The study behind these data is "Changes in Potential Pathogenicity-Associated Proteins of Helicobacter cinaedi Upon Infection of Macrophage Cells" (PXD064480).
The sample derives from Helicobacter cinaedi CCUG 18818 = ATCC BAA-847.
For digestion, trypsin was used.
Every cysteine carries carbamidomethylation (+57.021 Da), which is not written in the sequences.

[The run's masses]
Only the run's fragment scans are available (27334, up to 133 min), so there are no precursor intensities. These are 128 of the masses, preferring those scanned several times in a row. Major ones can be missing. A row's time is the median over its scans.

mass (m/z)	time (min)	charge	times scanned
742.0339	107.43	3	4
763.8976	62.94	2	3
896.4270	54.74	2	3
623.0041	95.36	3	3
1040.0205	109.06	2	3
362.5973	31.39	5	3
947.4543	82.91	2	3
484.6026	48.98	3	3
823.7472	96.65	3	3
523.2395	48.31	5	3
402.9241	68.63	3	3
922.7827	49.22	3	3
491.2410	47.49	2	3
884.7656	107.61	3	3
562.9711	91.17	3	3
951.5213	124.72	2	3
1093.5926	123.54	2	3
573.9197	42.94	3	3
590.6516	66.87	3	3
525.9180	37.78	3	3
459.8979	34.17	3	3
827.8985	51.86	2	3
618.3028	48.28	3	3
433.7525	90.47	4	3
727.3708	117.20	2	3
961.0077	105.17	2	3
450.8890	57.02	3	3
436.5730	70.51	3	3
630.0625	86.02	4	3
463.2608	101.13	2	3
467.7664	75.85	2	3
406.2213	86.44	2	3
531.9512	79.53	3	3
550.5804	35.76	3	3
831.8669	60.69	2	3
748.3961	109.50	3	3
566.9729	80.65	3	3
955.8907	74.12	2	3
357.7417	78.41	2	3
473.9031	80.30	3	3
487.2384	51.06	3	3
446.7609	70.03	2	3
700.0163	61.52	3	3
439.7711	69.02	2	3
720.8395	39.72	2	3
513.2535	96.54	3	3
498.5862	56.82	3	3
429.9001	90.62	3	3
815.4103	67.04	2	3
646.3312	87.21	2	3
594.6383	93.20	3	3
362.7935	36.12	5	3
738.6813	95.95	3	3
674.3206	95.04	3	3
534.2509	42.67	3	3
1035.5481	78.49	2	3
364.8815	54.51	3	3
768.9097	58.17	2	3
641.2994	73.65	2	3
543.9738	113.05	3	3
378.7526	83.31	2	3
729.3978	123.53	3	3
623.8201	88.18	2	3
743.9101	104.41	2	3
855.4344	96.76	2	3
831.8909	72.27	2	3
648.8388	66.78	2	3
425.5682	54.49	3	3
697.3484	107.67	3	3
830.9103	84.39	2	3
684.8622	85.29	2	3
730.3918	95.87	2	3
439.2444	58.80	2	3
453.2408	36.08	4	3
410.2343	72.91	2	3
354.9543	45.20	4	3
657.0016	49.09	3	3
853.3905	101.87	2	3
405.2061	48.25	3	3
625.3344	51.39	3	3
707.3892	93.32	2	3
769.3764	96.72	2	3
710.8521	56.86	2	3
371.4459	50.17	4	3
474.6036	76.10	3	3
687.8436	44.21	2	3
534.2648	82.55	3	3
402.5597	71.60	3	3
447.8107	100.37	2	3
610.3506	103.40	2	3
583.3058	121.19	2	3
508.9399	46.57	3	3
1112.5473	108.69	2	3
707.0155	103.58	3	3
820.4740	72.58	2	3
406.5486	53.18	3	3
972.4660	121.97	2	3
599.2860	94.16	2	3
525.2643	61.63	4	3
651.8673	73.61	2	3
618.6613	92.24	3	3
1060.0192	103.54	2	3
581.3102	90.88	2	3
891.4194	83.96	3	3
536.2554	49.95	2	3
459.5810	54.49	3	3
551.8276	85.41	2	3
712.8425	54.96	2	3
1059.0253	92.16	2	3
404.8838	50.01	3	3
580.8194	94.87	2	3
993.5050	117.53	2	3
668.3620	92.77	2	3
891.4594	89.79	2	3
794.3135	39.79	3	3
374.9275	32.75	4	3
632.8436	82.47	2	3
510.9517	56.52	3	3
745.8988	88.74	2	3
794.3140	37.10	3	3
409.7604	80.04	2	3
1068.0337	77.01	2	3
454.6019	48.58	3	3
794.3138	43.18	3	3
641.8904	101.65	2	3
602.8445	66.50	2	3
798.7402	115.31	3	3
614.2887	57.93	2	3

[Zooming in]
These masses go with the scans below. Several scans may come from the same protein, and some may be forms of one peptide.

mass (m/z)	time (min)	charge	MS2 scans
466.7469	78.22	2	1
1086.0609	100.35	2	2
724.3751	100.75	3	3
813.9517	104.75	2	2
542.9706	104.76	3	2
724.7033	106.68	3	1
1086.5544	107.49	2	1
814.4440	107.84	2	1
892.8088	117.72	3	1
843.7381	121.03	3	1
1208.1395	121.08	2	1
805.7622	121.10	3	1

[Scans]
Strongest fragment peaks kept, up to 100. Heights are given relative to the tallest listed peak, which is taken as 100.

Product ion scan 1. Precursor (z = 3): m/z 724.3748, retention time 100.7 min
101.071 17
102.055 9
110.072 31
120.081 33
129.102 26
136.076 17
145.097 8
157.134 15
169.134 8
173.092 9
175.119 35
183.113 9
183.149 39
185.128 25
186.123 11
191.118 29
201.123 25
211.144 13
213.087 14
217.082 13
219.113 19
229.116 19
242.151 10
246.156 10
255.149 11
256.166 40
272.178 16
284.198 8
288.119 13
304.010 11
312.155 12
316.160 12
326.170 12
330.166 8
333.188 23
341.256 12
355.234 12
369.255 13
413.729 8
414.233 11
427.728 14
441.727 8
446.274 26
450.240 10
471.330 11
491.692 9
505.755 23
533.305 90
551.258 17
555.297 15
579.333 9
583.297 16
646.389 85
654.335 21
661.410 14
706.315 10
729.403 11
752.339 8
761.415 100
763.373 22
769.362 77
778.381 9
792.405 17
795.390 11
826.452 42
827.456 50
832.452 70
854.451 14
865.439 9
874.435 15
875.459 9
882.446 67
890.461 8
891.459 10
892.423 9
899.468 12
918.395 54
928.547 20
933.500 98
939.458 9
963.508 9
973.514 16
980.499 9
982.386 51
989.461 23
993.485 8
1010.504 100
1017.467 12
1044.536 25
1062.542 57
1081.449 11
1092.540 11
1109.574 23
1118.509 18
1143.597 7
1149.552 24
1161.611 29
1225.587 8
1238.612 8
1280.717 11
Sequence: AFLNHADIQVETADISLSAR - 0.99
From: Isocitrate dehydrogenase [NADP] (HCBAA847_2314, A0AAI8MQD2)
Annotation: y1+ = 175.119; y2+ = 246.156; y3+ = 333.188; y4+ = 446.274; y5+ = 533.305; y6+ = 646.389; y7+ = 761.415; y8+ = 832.452; y9+ = 933.500; y10+ = 1062.542; y11+ = 1161.611; b2+ = 219.113; b5+ = 583.297; b6+ = 654.335; b7+ = 769.362; b8+ = 882.446; b8++ = 441.727; b9+ = 1010.504; b9++ = 505.755; b10+ = 1109.574; b11+ = 1238.612; b14++ = 763.373; y3-NH3+ = 316.160; y10-H2O+ = 1044.536; y11-H2O+ = 1143.597; b7-NH3+ = 752.339; b9-NH3+ = 993.485; b10-NH3+ = 1092.540; a2+ = 191.118; a8+ = 854.451; internal TA-CO = 145.097; internal TA = 173.092; internal IS-H2O = 183.113; internal IS = 201.123; internal DI = 229.116; internal IQ = 242.151; internal TAD = 288.119; internal VET-H2O = 312.155; internal VET = 330.166; Q immonium = 101.071; E immonium = 102.055; H immonium = 110.072; F immonium = 120.081

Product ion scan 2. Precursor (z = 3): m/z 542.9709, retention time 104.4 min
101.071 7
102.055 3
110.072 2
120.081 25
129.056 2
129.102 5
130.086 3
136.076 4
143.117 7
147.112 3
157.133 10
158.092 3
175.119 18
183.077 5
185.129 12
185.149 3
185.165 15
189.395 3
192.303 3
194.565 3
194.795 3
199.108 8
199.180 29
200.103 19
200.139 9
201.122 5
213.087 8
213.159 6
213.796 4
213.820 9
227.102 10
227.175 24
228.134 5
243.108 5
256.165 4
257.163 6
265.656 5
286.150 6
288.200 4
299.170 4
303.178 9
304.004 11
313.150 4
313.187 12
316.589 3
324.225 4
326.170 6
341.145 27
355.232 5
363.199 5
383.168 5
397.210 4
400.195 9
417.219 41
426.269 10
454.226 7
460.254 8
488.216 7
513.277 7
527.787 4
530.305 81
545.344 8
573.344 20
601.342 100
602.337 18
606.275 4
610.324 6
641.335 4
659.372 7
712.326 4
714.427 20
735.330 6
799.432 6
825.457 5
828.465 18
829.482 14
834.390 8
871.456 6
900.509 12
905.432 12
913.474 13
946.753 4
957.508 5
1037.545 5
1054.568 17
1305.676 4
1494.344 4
Sequence: ILAQFPENLALNQR - 0.99
From: Isocitrate dehydrogenase [NADP] (HCBAA847_2314, A0AAI8MQD2)
Annotation: y1+ = 175.119; y2+ = 303.178; y3+ = 417.219; y4+ = 530.305; y4++ = 265.656; y5+ = 601.342; y6+ = 714.427; y7+ = 828.465; y8+ = 957.508; y9+ = 1054.568; y9++ = 527.787; b2+ = 227.175; b4+ = 426.269; b5+ = 573.344; b7+ = 799.432; b8+ = 913.474; y1-NH3+ = 158.092; y2-NH3+ = 286.150; y3-NH3+ = 400.195; y4-NH3+ = 513.277; y9-NH3+ = 1037.545; a2+ = 199.180; a5+ = 545.344; internal LA-CO = 157.133; internal LA = 185.129; internal PE-CO = 199.108; internal AQ = 200.103; internal NL-CO = 200.139; internal PE = 227.102; internal NL = 228.134; internal NQ = 243.108; internal NLA = 299.170; internal LAQ = 313.187; internal PEN = 341.145; internal PENL = 454.226; internal LAQF = 460.254; internal FPEN = 488.216; Q immonium = 101.071; E immonium = 102.055; F immonium = 120.081

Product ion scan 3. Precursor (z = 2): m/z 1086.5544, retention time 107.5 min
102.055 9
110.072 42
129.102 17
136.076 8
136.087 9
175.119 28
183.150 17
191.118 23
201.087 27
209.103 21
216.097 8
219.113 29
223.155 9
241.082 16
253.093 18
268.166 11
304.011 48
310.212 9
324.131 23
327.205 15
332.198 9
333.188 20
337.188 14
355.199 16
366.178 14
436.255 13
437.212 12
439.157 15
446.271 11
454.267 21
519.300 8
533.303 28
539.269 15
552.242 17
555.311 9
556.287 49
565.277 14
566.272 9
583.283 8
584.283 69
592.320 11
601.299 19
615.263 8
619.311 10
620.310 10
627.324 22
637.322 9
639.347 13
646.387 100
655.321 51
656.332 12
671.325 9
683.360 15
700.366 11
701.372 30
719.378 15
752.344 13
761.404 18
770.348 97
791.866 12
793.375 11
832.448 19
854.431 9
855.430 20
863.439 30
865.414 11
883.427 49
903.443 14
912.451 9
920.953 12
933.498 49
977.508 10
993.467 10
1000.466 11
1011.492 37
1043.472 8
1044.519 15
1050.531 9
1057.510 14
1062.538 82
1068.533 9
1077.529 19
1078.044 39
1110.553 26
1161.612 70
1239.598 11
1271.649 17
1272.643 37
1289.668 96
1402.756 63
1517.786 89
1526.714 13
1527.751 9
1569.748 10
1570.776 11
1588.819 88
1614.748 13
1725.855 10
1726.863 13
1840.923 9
Against scan 1, the neutral mass is about 0.99 Da heavier. The peaks in common include scan 1's y4+, y5+, y6+, y7+, y8+, y9+, y10+ and y11+. Moved by the same mass: scan 1's b5+ to 584.283, b6+ to 655.321, b7+ to 770.348, b8+ to 883.427, b9+ to 1011.492.
Sequence: AFLN(+0.98)HADIQVETADISLSAR - 0.99
From: Isocitrate dehydrogenase [NADP] (HCBAA847_2314, A0AAI8MQD2)
Annotation: y1+ = 175.119; y3+ = 333.188; y4+ = 446.271; y5+ = 533.303; y6+ = 646.387; y7+ = 761.404; y8+ = 832.448; y9+ = 933.498; y10+ = 1062.538; y11+ = 1161.612; y12+ = 1289.668; y13+ = 1402.756; y14+ = 1517.786; y15+ = 1588.819; y16+ = 1725.855; y16++ = 863.439; y17+ = 1840.923; y17++ = 920.953; y18++ = 977.508; b2+ = 219.113; b3+ = 332.198; b5+ = 584.283; b6+ = 655.321; b7+ = 770.348; b8+ = 883.427; b9+ = 1011.492; b10+ = 1110.553; b11+ = 1239.598; b11++ = 620.310; b14+ = 1526.714; y10-H2O+ = 1044.519; y12-H2O+ = 1271.649; y12-NH3+ = 1272.643; y16-H2O++ = 854.431; y17-NH3++ = 912.451; b5-H2O+ = 566.272; b7-H2O+ = 752.344; b8-H2O+ = 865.414; b9-H2O+ = 993.467; a2+ = 191.118; a5+ = 556.287; a6+ = 627.324; a8+ = 855.430; precursor-H2O++ = 1077.529; precursor-NH3++ = 1078.044; internal HA = 209.103; internal N(+0.98)H = 253.093; internal N(+0.98)HA = 324.131; internal LN(+0.98)H = 366.178; internal LN(+0.98)HA = 437.212; internal N(+0.98)HAD = 439.157; E immonium = 102.055; H immonium = 110.072; y16+ isotope = 1726.863

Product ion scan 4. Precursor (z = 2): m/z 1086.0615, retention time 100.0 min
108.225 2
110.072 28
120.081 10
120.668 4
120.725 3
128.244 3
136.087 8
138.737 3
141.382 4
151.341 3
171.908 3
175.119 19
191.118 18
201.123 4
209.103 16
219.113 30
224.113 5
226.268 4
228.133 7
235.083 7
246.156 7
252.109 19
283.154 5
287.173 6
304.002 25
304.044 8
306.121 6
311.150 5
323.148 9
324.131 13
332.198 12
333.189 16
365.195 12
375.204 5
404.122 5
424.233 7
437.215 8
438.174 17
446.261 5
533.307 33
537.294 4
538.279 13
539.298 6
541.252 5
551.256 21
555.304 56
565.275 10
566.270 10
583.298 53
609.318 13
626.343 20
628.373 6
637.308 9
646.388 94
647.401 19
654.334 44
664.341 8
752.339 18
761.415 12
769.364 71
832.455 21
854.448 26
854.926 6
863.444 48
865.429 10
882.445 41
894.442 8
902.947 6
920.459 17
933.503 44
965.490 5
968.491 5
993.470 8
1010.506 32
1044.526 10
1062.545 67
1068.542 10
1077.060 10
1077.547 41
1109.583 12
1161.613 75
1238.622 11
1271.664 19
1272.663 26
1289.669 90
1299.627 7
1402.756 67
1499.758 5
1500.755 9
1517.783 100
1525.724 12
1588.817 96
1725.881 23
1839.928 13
Same neutral mass as scan 1, in a different charge state. Shared peaks include scan 1's y3+, y5+, y6+, y7+, y8+, y9+, y10+ and y11+.
Sequence: AFLNHADIQVETADISLSAR - 0.99
From: Isocitrate dehydrogenase [NADP] (HCBAA847_2314, A0AAI8MQD2)
Annotation: y1+ = 175.119; y2+ = 246.156; y3+ = 333.189; y5+ = 533.307; y6+ = 646.388; y7+ = 761.415; y8+ = 832.455; y9+ = 933.503; y10+ = 1062.545; y11+ = 1161.613; y12+ = 1289.669; y13+ = 1402.756; y14+ = 1517.783; y15+ = 1588.817; y16+ = 1725.881; y16++ = 863.444; y17+ = 1839.928; y17++ = 920.459; b2+ = 219.113; b3+ = 332.198; b5+ = 583.298; b6+ = 654.334; b7+ = 769.364; b8+ = 882.445; b9+ = 1010.506; b10+ = 1109.583; b11+ = 1238.622; b14+ = 1525.724; y6-H2O+ = 628.373; y10-H2O+ = 1044.526; y12-H2O+ = 1271.664; y14-H2O+ = 1499.758; y14-NH3+ = 1500.755; y18-NH3++ = 968.491; b5-NH3+ = 566.270; b6-NH3+ = 637.308; b7-NH3+ = 752.339; b8-NH3+ = 865.429; b9-NH3+ = 993.470; a2+ = 191.118; a5+ = 555.304; a6+ = 626.343; a8+ = 854.448; precursor-H2O++ = 1077.060; precursor-NH3++ = 1077.547; internal IS = 201.123; internal HA = 209.103; internal NH-CO = 224.113; internal LN = 228.133; internal NH = 252.109; internal NHA = 323.148; internal HAD = 324.131; internal LNH = 365.195; internal FLN = 375.204; internal HADI = 437.215; internal NHAD = 438.174; H immonium = 110.072; F immonium = 120.081; y12-H2O+ isotope = 1272.663

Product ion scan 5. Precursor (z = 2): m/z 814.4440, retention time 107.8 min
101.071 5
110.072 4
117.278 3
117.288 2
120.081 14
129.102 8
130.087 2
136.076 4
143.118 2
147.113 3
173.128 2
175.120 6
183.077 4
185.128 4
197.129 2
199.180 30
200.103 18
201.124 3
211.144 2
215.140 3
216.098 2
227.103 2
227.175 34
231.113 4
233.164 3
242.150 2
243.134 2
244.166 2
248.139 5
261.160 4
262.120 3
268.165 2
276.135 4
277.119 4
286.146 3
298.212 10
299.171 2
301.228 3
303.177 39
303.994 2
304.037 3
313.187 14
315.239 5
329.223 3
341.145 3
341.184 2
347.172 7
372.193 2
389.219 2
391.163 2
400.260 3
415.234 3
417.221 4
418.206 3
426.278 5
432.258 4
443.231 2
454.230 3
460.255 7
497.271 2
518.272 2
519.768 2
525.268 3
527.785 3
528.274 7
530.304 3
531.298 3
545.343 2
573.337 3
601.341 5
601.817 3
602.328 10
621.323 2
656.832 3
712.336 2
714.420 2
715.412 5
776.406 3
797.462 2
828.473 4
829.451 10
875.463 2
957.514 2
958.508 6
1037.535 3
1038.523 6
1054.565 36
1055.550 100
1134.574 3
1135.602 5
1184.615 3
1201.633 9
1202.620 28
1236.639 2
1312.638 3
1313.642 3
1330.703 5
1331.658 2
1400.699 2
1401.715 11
Compared with scan 2, the neutral mass is about 0.98 Da heavier. The peaks in common include scan 2's b2+, b4+, b5+, y1+ and y2+. Shifted by that mass: that scan's y3+ to 418.206, y4+ to 531.298, y5+ to 602.328, y6+ to 715.412, y7+ to 829.451.
Sequence: ILAQFPENLALN(+0.98)QR - 0.98
From: Isocitrate dehydrogenase [NADP] (HCBAA847_2314, A0AAI8MQD2)
Annotation: y1+ = 175.120; y2+ = 303.177; y3+ = 418.206; y4+ = 531.298; y5+ = 602.328; y6+ = 715.412; y7+ = 829.451; y7++ = 415.234; y8+ = 958.508; y9+ = 1055.550; y9++ = 528.274; y10+ = 1202.620; y10++ = 601.817; y12+ = 1401.715; b2+ = 227.175; b3+ = 298.212; b4+ = 426.278; b5+ = 573.337; y2-NH3+ = 286.146; y9-H2O+ = 1037.535; y9-NH3+ = 1038.523; y9-NH3++ = 519.768; y10-H2O+ = 1184.615; y11-NH3+ = 1313.642; y11-H2O++ = 656.832; a2+ = 199.180; a5+ = 545.343; internal LA = 185.128; internal AQ = 200.103; internal PE = 227.103; internal QF-CO = 248.139; internal QF = 276.135; internal NLA = 299.171; internal LAQ = 313.187; internal PEN = 341.145; internal AQF = 347.172; internal PENL = 454.230; internal LAQF = 460.255; internal PENLA = 525.268; Q immonium = 101.071; F immonium = 120.081

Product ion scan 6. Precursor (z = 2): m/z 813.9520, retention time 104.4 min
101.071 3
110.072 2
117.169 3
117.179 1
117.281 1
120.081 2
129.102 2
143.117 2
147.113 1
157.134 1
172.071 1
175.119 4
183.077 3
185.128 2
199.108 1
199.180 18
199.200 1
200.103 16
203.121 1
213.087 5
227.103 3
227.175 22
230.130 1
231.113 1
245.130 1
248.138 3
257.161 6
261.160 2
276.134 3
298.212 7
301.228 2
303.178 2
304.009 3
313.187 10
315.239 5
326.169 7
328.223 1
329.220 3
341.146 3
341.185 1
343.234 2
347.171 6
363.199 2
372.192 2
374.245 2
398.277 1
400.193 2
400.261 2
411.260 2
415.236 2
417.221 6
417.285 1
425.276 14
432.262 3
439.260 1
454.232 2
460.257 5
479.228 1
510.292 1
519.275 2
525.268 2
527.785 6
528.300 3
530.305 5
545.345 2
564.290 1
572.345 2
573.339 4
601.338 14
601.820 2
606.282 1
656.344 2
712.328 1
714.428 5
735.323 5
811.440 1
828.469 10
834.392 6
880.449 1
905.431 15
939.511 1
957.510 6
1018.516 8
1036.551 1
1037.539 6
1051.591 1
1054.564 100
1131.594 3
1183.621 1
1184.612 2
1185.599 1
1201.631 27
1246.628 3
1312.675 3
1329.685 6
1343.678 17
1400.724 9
Same neutral mass as scan 2, in a different charge state and at about the same time. Shared peaks include scan 2's y3+, y4+, y5+, y6+, y7+, y8+, y9+ and y9++.
Sequence: ILAQFPENLALNQR - 0.99
From: Isocitrate dehydrogenase [NADP] (HCBAA847_2314, A0AAI8MQD2)
Annotation: y1+ = 175.119; y2+ = 303.178; y3+ = 417.221; y4+ = 530.305; y5+ = 601.338; y6+ = 714.428; y7+ = 828.469; y8+ = 957.510; y9+ = 1054.564; y9++ = 527.785; y10+ = 1201.631; y11+ = 1329.685; y12+ = 1400.724; b2+ = 227.175; b3+ = 298.212; b5+ = 573.339; y3-NH3+ = 400.193; y7-NH3+ = 811.440; y9-H2O+ = 1036.551; y9-NH3+ = 1037.539; y9-NH3++ = 519.275; y10-H2O+ = 1183.621; y10-NH3+ = 1184.612; y11-NH3+ = 1312.675; y11-H2O++ = 656.344; a2+ = 199.180; a5+ = 545.345; internal LA-CO = 157.134; internal LA = 185.128; internal PE-CO = 199.108; internal AQ = 200.103; internal PE = 227.103; internal FP = 245.130; internal QF-CO = 248.138; internal QF = 276.134; internal LAQ = 313.187; internal PEN = 341.146; internal AQF = 347.171; internal PENL = 454.232; internal LAQF = 460.257; internal PENLA = 525.268; Q immonium = 101.071; F immonium = 120.081
Probably co-isolated: GGGIPDLIAVEQDTSR, charge 2, m/z 814.42; its peaks: b3+ = 172.071; y3+ = 363.199; y5+ = 606.282; y6+ = 735.323; y7+ = 834.392; y8+ = 905.431; y9+ = 1018.516; y10+ = 1131.594; y11+ = 1246.628; y12+ = 1343.678

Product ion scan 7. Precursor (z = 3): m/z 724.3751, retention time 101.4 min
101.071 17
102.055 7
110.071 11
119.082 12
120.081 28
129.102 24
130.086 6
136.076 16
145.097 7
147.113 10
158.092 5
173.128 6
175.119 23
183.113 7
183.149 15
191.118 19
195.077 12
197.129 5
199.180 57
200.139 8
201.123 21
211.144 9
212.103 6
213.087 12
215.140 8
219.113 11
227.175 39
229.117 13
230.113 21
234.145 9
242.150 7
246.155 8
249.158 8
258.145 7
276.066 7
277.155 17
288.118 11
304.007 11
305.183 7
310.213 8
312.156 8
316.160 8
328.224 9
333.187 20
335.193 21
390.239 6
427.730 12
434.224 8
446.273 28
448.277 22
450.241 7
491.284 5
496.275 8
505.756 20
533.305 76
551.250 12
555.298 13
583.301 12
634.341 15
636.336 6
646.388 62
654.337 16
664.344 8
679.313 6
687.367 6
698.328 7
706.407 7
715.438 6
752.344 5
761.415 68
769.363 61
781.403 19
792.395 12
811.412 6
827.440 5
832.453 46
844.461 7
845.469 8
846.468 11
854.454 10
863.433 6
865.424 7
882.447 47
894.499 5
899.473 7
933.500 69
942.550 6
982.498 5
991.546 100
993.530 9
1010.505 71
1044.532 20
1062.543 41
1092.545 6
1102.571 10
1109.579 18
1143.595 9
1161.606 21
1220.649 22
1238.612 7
The same precursor as scan 1. The peaks in common include scan 1's y4+, y5+, y6+, y7+, y8+, y9+, y10+ and y11+.
Sequence: AFLNHADIQVETADISLSAR - 0.99
From: Isocitrate dehydrogenase [NADP] (HCBAA847_2314, A0AAI8MQD2)
Annotation: y1+ = 175.119; y2+ = 246.155; y3+ = 333.187; y4+ = 446.273; y5+ = 533.305; y6+ = 646.388; y7+ = 761.415; y8+ = 832.453; y9+ = 933.500; y10+ = 1062.543; y11+ = 1161.606; b2+ = 219.113; b5+ = 583.301; b6+ = 654.337; b7+ = 769.363; b8+ = 882.447; b9+ = 1010.505; b9++ = 505.756; b10+ = 1109.579; b11+ = 1238.612; b16++ = 863.433; y1-NH3+ = 158.092; y3-NH3+ = 316.160; y10-H2O+ = 1044.532; y11-H2O+ = 1143.595; b7-NH3+ = 752.344; b8-NH3+ = 865.424; b10-NH3+ = 1092.545; a2+ = 191.118; a8+ = 854.454; internal IS-CO = 173.128; internal IS-H2O = 183.113; internal IS = 201.123; internal DI = 229.117; internal IQ = 242.150; internal TAD = 288.118; Q immonium = 101.071; E immonium = 102.055; H immonium = 110.071; F immonium = 120.081

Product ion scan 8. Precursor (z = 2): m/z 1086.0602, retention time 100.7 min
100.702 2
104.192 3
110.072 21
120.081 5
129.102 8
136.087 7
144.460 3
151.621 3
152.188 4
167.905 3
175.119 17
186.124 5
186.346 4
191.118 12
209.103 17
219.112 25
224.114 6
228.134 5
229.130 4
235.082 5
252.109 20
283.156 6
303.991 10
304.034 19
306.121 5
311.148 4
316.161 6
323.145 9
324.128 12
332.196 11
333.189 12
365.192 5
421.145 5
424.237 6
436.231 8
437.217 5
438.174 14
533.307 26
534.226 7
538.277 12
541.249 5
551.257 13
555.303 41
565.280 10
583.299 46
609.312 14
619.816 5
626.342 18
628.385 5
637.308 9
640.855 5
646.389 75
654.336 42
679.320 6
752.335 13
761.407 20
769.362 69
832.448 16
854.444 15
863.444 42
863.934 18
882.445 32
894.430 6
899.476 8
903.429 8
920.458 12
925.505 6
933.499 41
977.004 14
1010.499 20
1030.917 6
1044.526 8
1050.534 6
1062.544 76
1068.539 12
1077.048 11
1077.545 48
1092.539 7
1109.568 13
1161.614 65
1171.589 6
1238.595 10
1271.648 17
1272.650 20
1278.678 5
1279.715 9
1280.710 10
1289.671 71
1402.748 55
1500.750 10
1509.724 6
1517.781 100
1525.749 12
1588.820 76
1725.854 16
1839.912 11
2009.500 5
Same neutral mass as scan 7, at another charge. Recurring here: that scan's y3+, y5+, y6+, y7+, y8+, y9+, y10+ and y11+.
Sequence: AFLNHADIQVETADISLSAR - 0.99
From: Isocitrate dehydrogenase [NADP] (HCBAA847_2314, A0AAI8MQD2)
Annotation: y1+ = 175.119; y3+ = 333.189; y5+ = 533.307; y6+ = 646.389; y7+ = 761.407; y8+ = 832.448; y9+ = 933.499; y10+ = 1062.544; y11+ = 1161.614; y12+ = 1289.671; y13+ = 1402.748; y14+ = 1517.781; y15+ = 1588.820; y16++ = 863.444; y17+ = 1839.912; y17++ = 920.458; y18++ = 977.004; y19++ = 1050.534; b2+ = 219.112; b3+ = 332.196; b5+ = 583.299; b6+ = 654.336; b7+ = 769.362; b8+ = 882.445; b9+ = 1010.499; b10+ = 1109.568; b11+ = 1238.595; b11++ = 619.816; b14+ = 1525.749; b16+ = 1725.854; y2-NH3+ = 229.130; y3-NH3+ = 316.161; y6-H2O+ = 628.385; y10-H2O+ = 1044.526; y12-H2O+ = 1271.648; y12-NH3+ = 1272.650; y14-NH3+ = 1500.750; y16-H2O++ = 854.444; b5-H2O+ = 565.280; b6-NH3+ = 637.308; b7-NH3+ = 752.335; b10-NH3+ = 1092.539; a2+ = 191.118; a5+ = 555.303; a6+ = 626.342; precursor-H2O++ = 1077.048; precursor-NH3++ = 1077.545; internal HA = 209.103; internal NH-CO = 224.114; internal LN = 228.134; internal NH = 252.109; internal NHA = 323.145; internal HAD = 324.128; internal LNH = 365.192; internal LNHA = 436.231; internal HADI = 437.217; internal NHAD = 438.174; H immonium = 110.072; F immonium = 120.081

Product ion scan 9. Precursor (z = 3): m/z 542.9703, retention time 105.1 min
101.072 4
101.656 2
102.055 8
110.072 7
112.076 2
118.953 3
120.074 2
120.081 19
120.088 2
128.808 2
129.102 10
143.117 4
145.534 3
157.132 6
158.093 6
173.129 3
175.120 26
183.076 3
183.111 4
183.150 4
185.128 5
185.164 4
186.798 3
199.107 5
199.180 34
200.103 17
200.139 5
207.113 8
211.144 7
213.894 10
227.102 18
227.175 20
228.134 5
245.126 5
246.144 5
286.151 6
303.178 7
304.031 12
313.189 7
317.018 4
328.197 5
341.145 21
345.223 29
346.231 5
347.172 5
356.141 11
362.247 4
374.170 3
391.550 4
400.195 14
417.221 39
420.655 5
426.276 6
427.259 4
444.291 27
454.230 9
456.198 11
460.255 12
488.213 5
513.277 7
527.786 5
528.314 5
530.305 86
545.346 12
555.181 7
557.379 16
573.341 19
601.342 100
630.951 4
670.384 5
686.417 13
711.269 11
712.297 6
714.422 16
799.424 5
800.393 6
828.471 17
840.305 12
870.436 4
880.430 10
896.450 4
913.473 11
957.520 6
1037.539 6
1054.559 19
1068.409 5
Same neutral mass as scan 6, in a different charge state. Recurring here: scan 6's y3+, y4+, y5+, y6+, y7+, y8+, y9+ and y9++.
Sequence: ILAQFPENLALNQR - 0.99
From: Isocitrate dehydrogenase [NADP] (HCBAA847_2314, A0AAI8MQD2)
Annotation: y1+ = 175.120; y2+ = 303.178; y3+ = 417.221; y4+ = 530.305; y5+ = 601.342; y6+ = 714.422; y7+ = 828.471; y8+ = 957.520; y9+ = 1054.559; y9++ = 527.786; b2+ = 227.175; b4+ = 426.276; b5+ = 573.341; b6+ = 670.384; b7+ = 799.424; b8+ = 913.473; y1-NH3+ = 158.093; y2-NH3+ = 286.151; y3-NH3+ = 400.195; y4-NH3+ = 513.277; y9-NH3+ = 1037.539; b8-NH3+ = 896.450; a2+ = 199.180; a5+ = 545.346; internal LA-CO = 157.132; internal LA = 185.128; internal PE-CO = 199.107; internal AQ = 200.103; internal NL-CO = 200.139; internal PE = 227.102; internal NL = 228.134; internal LAQ = 313.189; internal PEN = 341.145; internal AQF = 347.172; internal FPE = 374.170; internal PENL = 454.230; internal LAQF = 460.255; internal FPEN = 488.213; Q immonium = 101.072; E immonium = 102.055; F immonium = 120.081

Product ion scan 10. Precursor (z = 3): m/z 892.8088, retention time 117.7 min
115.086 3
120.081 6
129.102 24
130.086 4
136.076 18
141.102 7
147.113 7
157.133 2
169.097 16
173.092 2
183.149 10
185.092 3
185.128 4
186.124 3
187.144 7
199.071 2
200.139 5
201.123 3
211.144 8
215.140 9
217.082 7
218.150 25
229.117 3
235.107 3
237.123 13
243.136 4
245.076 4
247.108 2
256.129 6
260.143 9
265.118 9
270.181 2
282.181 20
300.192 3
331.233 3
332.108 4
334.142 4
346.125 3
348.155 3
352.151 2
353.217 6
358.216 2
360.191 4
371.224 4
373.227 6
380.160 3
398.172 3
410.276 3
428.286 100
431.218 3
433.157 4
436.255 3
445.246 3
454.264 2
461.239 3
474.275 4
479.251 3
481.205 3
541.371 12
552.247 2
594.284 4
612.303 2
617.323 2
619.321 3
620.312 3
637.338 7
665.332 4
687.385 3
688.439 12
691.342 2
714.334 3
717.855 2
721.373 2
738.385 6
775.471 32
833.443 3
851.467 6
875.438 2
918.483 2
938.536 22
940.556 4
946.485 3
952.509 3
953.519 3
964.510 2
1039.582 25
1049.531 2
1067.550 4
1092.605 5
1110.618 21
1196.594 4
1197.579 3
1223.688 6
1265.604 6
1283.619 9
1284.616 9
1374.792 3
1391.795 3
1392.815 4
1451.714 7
Sequence: MKITYTLTDESPALATYSFLPIAK picked at isotope +2 - 0.99
From: Isocitrate dehydrogenase [NADP] (HCBAA847_2314, A0AAI8MQD2)
Annotation: y1+ = 147.113; y2+ = 218.150; y3+ = 331.233; y4+ = 428.286; y5+ = 541.371; y6+ = 688.439; y7+ = 775.471; y8+ = 938.536; y9+ = 1039.582; y10+ = 1110.618; y13+ = 1391.795; b2+ = 260.143; b3+ = 373.227; b4+ = 474.275; b5+ = 637.338; b6+ = 738.385; b7+ = 851.467; b8+ = 952.509; b9+ = 1067.550; b10+ = 1196.594; b11+ = 1283.619; b13+ = 1451.714; y1-H2O+ = 129.102; y1-NH3+ = 130.086; y2-H2O+ = 200.139; y2-NH3+ = 201.123; y4-H2O+ = 410.276; y10-H2O+ = 1092.605; b5-H2O+ = 619.321; b5-NH3+ = 620.312; b9-H2O+ = 1049.531; b11-H2O+ = 1265.604; internal PA-CO = 141.102; internal AL-CO = 157.133; internal PA = 169.097; internal AT = 173.092; internal LP-CO = 183.149; internal SP = 185.092; internal AL = 185.128; internal IT-CO = 187.144; internal TD-H2O = 199.071; internal LP = 211.144; internal IT = 215.140; internal TD = 217.082; internal SF = 235.107; internal TY-CO = 237.123; internal DE = 245.076; internal TY-H2O = 247.108; internal SPA = 256.129; internal TY = 265.118; internal PAL = 282.181; internal DES = 332.108; internal TYS-H2O = 334.142; internal TDE = 346.125; internal TYS = 352.151; internal PALA = 353.217; internal YSF-H2O = 380.160; internal YSF = 398.172; internal TDES = 433.157; internal SFLP = 445.246; internal PALAT = 454.264; internal ITYT = 479.251; F immonium = 120.081; Y immonium = 136.076; b8+ isotope = 953.519; b11+ isotope = 1284.616

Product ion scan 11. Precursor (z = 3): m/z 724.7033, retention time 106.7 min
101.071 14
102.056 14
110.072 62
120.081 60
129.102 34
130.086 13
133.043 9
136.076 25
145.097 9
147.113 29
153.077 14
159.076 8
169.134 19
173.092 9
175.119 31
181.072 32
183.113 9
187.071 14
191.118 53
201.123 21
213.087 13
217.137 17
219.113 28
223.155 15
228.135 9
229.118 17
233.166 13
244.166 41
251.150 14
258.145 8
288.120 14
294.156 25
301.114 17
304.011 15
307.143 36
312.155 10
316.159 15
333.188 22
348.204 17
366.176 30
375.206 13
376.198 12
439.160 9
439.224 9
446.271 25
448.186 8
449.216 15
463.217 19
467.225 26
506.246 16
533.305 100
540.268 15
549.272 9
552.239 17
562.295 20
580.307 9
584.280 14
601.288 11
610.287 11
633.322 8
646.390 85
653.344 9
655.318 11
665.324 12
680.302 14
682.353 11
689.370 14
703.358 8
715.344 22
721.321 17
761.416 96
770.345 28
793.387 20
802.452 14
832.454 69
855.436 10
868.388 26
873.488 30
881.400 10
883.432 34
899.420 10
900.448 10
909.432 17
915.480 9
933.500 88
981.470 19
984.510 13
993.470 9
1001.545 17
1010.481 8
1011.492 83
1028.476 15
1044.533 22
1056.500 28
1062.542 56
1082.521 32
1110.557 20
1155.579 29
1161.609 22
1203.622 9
Same neutral mass as scan 3, at another charge. Shared peaks include scan 3's y4+, y5+, y6+, y7+, y8+, y9+, y10+ and y11+.
Sequence: AFLN(+0.98)HADIQVETADISLSAR - 0.95
From: Isocitrate dehydrogenase [NADP] (HCBAA847_2314, A0AAI8MQD2)
Annotation: y1+ = 175.119; y3+ = 333.188; y4+ = 446.271; y5+ = 533.305; y6+ = 646.390; y7+ = 761.416; y8+ = 832.454; y9+ = 933.500; y10+ = 1062.542; y11+ = 1161.609; b2+ = 219.113; b5+ = 584.280; b6+ = 655.318; b7+ = 770.345; b8+ = 883.432; b9+ = 1011.492; b9++ = 506.246; b10+ = 1110.557; y3-NH3+ = 316.159; y9-H2O+ = 915.480; y10-H2O+ = 1044.533; b9-H2O+ = 993.470; a2+ = 191.118; a8+ = 855.436; internal TA-CO = 145.097; internal SA = 159.076; internal TA = 173.092; internal IS-H2O = 183.113; internal AD = 187.071; internal IS = 201.123; internal QV = 228.135; internal LN(+0.98) = 229.118; internal TAD = 288.120; internal LN(+0.98)H = 366.176; internal N(+0.98)HAD = 439.160; Q immonium = 101.071; E immonium = 102.056; H immonium = 110.072; F immonium = 120.081

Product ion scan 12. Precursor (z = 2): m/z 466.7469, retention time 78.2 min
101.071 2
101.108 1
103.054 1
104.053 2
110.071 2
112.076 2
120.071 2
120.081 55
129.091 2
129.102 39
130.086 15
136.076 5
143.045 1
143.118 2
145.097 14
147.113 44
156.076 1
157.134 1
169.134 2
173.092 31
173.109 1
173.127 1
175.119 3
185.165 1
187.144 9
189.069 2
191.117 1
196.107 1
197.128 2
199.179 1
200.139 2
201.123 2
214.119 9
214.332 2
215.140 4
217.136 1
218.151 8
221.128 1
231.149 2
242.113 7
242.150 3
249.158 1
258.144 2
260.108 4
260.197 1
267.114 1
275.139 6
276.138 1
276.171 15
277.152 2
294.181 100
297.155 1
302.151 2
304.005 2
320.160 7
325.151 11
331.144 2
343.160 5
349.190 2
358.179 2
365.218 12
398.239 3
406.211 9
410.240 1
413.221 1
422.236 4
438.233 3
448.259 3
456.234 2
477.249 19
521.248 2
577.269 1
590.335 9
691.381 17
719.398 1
Sequence: not identified

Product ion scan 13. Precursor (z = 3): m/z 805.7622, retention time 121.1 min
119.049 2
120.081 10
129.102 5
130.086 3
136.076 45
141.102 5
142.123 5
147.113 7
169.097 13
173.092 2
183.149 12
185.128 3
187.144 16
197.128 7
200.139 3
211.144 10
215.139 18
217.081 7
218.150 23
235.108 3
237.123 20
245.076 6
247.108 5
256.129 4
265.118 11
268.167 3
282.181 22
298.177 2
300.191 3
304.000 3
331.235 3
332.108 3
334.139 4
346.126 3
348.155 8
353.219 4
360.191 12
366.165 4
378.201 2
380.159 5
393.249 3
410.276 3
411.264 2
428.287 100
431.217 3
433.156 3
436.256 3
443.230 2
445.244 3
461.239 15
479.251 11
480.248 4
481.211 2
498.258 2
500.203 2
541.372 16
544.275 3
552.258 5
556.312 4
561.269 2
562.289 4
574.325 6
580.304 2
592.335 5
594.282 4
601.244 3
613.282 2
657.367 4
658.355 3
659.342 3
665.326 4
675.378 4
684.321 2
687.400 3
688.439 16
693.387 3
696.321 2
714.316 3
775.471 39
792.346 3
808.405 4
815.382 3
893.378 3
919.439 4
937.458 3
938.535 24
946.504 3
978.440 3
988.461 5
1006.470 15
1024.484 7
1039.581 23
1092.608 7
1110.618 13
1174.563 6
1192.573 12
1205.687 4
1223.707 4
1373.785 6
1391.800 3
Sequence: ITYTLTDESPALATYSFLPIAK - 0.99
From: Isocitrate dehydrogenase [NADP] (HCBAA847_2314, A0AAI8MQD2)
Annotation: y1+ = 147.113; y2+ = 218.150; y3+ = 331.235; y4+ = 428.287; y5+ = 541.372; y6+ = 688.439; y7+ = 775.471; y8+ = 938.535; y9+ = 1039.581; y10+ = 1110.618; y11+ = 1223.707; y13+ = 1391.800; b2+ = 215.139; b3+ = 378.201; b4+ = 479.251; b5+ = 592.335; b6+ = 693.387; b7+ = 808.405; b8+ = 937.458; b9+ = 1024.484; b11+ = 1192.573; y1-H2O+ = 129.102; y1-NH3+ = 130.086; y2-H2O+ = 200.139; y4-H2O+ = 410.276; y4-NH3+ = 411.264; y10-H2O+ = 1092.608; y11-H2O+ = 1205.687; y13-H2O+ = 1373.785; y13-H2O++ = 687.400; b2-H2O+ = 197.128; b3-H2O+ = 360.191; b4-H2O+ = 461.239; b5-H2O+ = 574.325; b8-H2O+ = 919.439; b9-H2O+ = 1006.470; b11-H2O+ = 1174.563; a2+ = 187.144; internal PA-CO = 141.102; internal PA = 169.097; internal AT = 173.092; internal LP-CO = 183.149; internal AL = 185.128; internal LP = 211.144; internal TD = 217.081; internal SF = 235.108; internal TY-CO = 237.123; internal DE = 245.076; internal TY-H2O = 247.108; internal SPA = 256.129; internal TY = 265.118; internal PAL = 282.181; internal DES = 332.108; internal TDE = 346.126; internal TYT-H2O = 348.155; internal PALA = 353.219; internal TYT = 366.165; internal TDES = 433.156; internal SFLP = 445.244; F immonium = 120.081; Y immonium = 136.076

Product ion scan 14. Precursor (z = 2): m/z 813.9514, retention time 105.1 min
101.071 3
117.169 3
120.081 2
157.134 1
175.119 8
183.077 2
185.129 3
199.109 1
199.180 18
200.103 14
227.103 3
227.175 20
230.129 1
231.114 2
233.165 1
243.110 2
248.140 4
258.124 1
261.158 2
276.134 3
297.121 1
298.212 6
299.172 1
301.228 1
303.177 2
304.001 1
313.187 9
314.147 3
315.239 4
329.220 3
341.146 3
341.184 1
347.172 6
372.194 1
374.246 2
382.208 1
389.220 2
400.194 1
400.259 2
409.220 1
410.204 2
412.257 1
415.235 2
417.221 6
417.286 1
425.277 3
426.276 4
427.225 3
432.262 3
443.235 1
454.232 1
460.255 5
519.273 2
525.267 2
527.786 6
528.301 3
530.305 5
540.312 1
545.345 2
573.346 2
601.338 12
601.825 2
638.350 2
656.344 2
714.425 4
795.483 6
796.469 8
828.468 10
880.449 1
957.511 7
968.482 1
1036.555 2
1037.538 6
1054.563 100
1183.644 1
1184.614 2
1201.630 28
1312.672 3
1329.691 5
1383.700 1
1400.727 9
The same neutral mass as scan 9, at another charge and at about the same time. Recurring here: scan 9's y3+, y4+, y5+, y6+, y7+, y8+, y9+ and y9++.
Sequence: ILAQFPENLALNQR - 0.99
From: Isocitrate dehydrogenase [NADP] (HCBAA847_2314, A0AAI8MQD2)
Annotation: y1+ = 175.119; y2+ = 303.177; y3+ = 417.221; y4+ = 530.305; y5+ = 601.338; y6+ = 714.425; y7+ = 828.468; y8+ = 957.511; y9+ = 1054.563; y9++ = 527.786; y10+ = 1201.630; y11+ = 1329.691; y12+ = 1400.727; b2+ = 227.175; b3+ = 298.212; b4+ = 426.276; y3-NH3+ = 400.194; y9-H2O+ = 1036.555; y9-NH3+ = 1037.538; y9-NH3++ = 519.273; y10-NH3+ = 1184.614; y11-NH3+ = 1312.672; y11-H2O++ = 656.344; y12-NH3+ = 1383.700; a2+ = 199.180; internal LA-CO = 157.134; internal LA = 185.129; internal PE-CO = 199.109; internal AQ = 200.103; internal PE = 227.103; internal NQ = 243.110; internal QF-CO = 248.140; internal QF = 276.134; internal NLA = 299.172; internal LAQ = 313.187; internal PEN = 341.146; internal AQF = 347.172; internal NLAL = 412.257; internal PENL = 454.232; internal LAQF = 460.255; internal PENLA = 525.267; internal PENLAL = 638.350; Q immonium = 101.071; F immonium = 120.081

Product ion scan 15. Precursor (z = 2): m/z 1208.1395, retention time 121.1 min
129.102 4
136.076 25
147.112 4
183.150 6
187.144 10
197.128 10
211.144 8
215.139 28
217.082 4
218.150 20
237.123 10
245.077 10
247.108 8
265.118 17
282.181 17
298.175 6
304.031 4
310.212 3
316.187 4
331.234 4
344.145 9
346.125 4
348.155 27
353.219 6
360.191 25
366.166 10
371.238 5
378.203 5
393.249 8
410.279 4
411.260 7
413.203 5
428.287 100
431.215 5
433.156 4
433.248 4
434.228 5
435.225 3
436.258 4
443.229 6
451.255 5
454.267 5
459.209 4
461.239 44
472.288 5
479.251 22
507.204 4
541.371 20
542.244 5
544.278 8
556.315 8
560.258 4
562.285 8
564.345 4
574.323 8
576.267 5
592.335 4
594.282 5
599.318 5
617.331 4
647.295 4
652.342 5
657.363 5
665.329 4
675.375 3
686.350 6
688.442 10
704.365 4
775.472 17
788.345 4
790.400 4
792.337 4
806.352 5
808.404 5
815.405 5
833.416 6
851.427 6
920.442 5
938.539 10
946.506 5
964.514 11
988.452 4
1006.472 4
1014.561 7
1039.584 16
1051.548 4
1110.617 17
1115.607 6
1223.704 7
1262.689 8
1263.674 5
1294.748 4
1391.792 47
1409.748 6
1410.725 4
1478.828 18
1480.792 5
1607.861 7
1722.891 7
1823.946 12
The same neutral mass as scan 13, in a different charge state and at about the same time. Shared peaks include that scan's y5+, y6+, y7+, y8+, y9+, y10+, y11+ and y13+.
Sequence: ITYTLTDESPALATYSFLPIAK - 0.99
From: Isocitrate dehydrogenase [NADP] (HCBAA847_2314, A0AAI8MQD2)
Annotation: y1+ = 147.112; y2+ = 218.150; y3+ = 331.234; y4+ = 428.287; y5+ = 541.371; y6+ = 688.442; y7+ = 775.472; y8+ = 938.539; y9+ = 1039.584; y10+ = 1110.617; y11+ = 1223.704; y12+ = 1294.748; y13+ = 1391.792; y14+ = 1478.828; y15+ = 1607.861; y16+ = 1722.891; y17+ = 1823.946; b2+ = 215.139; b3+ = 378.203; b4+ = 479.251; b5+ = 592.335; b7+ = 808.404; y1-H2O+ = 129.102; y4-H2O+ = 410.279; y4-NH3+ = 411.260; b2-H2O+ = 197.128; b3-H2O+ = 360.191; b4-H2O+ = 461.239; b5-H2O+ = 574.323; b6-H2O+ = 675.375; b7-H2O+ = 790.400; b9-H2O+ = 1006.472; a2+ = 187.144; a4+ = 451.255; internal LP-CO = 183.150; internal LP = 211.144; internal TD = 217.082; internal TY-CO = 237.123; internal TY-H2O = 247.108; internal TY = 265.118; internal PAL = 282.181; internal TLT-H2O = 298.175; internal TLT = 316.187; internal TDE = 346.125; internal TYT-H2O = 348.155; internal PALA = 353.219; internal TYT = 366.166; internal TLTD = 431.215; internal TDES = 433.156; internal PALAT = 454.267; internal LTDE = 459.209; internal PALATY = 617.331; Y immonium = 136.076
Probably co-isolated: DEVYIADEAFFTGTAAEITPVR, charge 2, m/z 1208.09; its peaks: b2+ = 245.077; b3+ = 344.145; y3+ = 371.238; y4+ = 472.288; b7+ = 806.352; y10+ = 1014.561; y11+ = 1115.607; y13+ = 1409.748

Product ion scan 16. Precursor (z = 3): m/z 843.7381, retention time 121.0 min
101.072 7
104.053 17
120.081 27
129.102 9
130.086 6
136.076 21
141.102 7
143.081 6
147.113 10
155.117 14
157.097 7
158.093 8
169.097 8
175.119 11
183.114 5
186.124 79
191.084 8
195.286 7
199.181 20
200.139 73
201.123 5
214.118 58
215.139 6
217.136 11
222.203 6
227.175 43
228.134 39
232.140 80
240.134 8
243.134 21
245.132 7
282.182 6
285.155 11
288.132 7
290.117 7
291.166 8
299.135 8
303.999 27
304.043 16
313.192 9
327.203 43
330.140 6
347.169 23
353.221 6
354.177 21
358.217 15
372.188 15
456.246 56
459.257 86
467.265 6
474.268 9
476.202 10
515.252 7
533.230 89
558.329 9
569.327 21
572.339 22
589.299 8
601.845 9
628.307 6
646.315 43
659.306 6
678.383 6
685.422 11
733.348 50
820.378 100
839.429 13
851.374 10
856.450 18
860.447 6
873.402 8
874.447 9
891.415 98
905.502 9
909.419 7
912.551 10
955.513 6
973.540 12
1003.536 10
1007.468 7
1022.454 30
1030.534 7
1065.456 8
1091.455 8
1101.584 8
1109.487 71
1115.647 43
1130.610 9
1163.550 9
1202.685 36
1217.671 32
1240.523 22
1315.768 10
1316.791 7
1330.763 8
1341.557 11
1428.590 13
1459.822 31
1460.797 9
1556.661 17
Sequence: NVLEIGTFVGASTMSMASSIGEDGR - 0.99
From: O-methyltransferase (HCCG_01548, A0ABN0BD18)
Annotation: y1+ = 175.119; y2+ = 232.140; y3+ = 347.169; y4+ = 476.202; y5+ = 533.230; y6+ = 646.315; y7+ = 733.348; y8+ = 820.378; y9+ = 891.415; y10+ = 1022.454; y11+ = 1109.487; y12+ = 1240.523; y13+ = 1341.557; y14+ = 1428.590; y16+ = 1556.661; b2+ = 214.118; b3+ = 327.203; b4+ = 456.246; b5+ = 569.327; b9+ = 973.540; b11+ = 1101.584; y1-NH3+ = 158.093; y3-NH3+ = 330.140; y6-H2O+ = 628.307; y9-H2O+ = 873.402; b8-H2O+ = 856.450; b9-H2O+ = 955.513; a2+ = 186.124; internal VG-CO = 129.102; internal VG = 157.097; internal SI-H2O = 183.114; internal SI = 201.123; internal LE-CO = 215.139; internal VGA = 228.134; internal LE = 243.134; internal SMA = 290.117; M immonium = 104.053; F immonium = 120.081
Probably co-isolated: LLMLSSMNILLPASGK, charge 2, m/z 844.48; its peaks: y1+ = 147.113; b2+ = 227.175; y3+ = 291.166; b3+ = 358.217; y5+ = 459.257; b5+ = 558.329; y6+ = 572.339; y7+ = 685.422; y9+ = 912.551; b9+ = 1003.536

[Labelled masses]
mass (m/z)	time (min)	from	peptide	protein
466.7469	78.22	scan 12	unlabelled	-
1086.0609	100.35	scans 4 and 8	AFLNHADIQVETADISLSAR	Isocitrate dehydrogenase [NADP] (A0AAI8MQD2)
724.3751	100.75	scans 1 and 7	AFLNHADIQVETADISLSAR	Isocitrate dehydrogenase [NADP] (A0AAI8MQD2)
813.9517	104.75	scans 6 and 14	ILAQFPENLALNQR	Isocitrate dehydrogenase [NADP] (A0AAI8MQD2)
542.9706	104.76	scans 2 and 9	ILAQFPENLALNQR	Isocitrate dehydrogenase [NADP] (A0AAI8MQD2)
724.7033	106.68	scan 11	AFLN(+0.98)HADIQVETADISLSAR	Isocitrate dehydrogenase [NADP] (A0AAI8MQD2)
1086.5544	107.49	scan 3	AFLN(+0.98)HADIQVETADISLSAR	Isocitrate dehydrogenase [NADP] (A0AAI8MQD2)
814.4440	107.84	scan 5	ILAQFPENLALN(+0.98)QR	Isocitrate dehydrogenase [NADP] (A0AAI8MQD2)
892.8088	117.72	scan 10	MKITYTLTDESPALATYSFLPIAK picked at isotope +2	Isocitrate dehydrogenase [NADP] (A0AAI8MQD2)
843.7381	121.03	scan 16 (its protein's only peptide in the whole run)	NVLEIGTFVGASTMSMASSIGEDGR	O-methyltransferase (A0ABN0BD18) (rests on one peptide)
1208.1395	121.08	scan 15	ITYTLTDESPALATYSFLPIAK	Isocitrate dehydrogenase [NADP] (A0AAI8MQD2)
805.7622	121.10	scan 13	ITYTLTDESPALATYSFLPIAK	Isocitrate dehydrogenase [NADP] (A0AAI8MQD2)

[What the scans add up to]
- Scans 1, 2, 3, 4, 5, 6, 7, 8, 9, 10, 11, 13, 14 and 15: 4 peptides of Isocitrate dehydrogenase [NADP] (HCBAA847_2314, A0AAI8MQD2). These scans cover residues 1-58 of its 734 residues.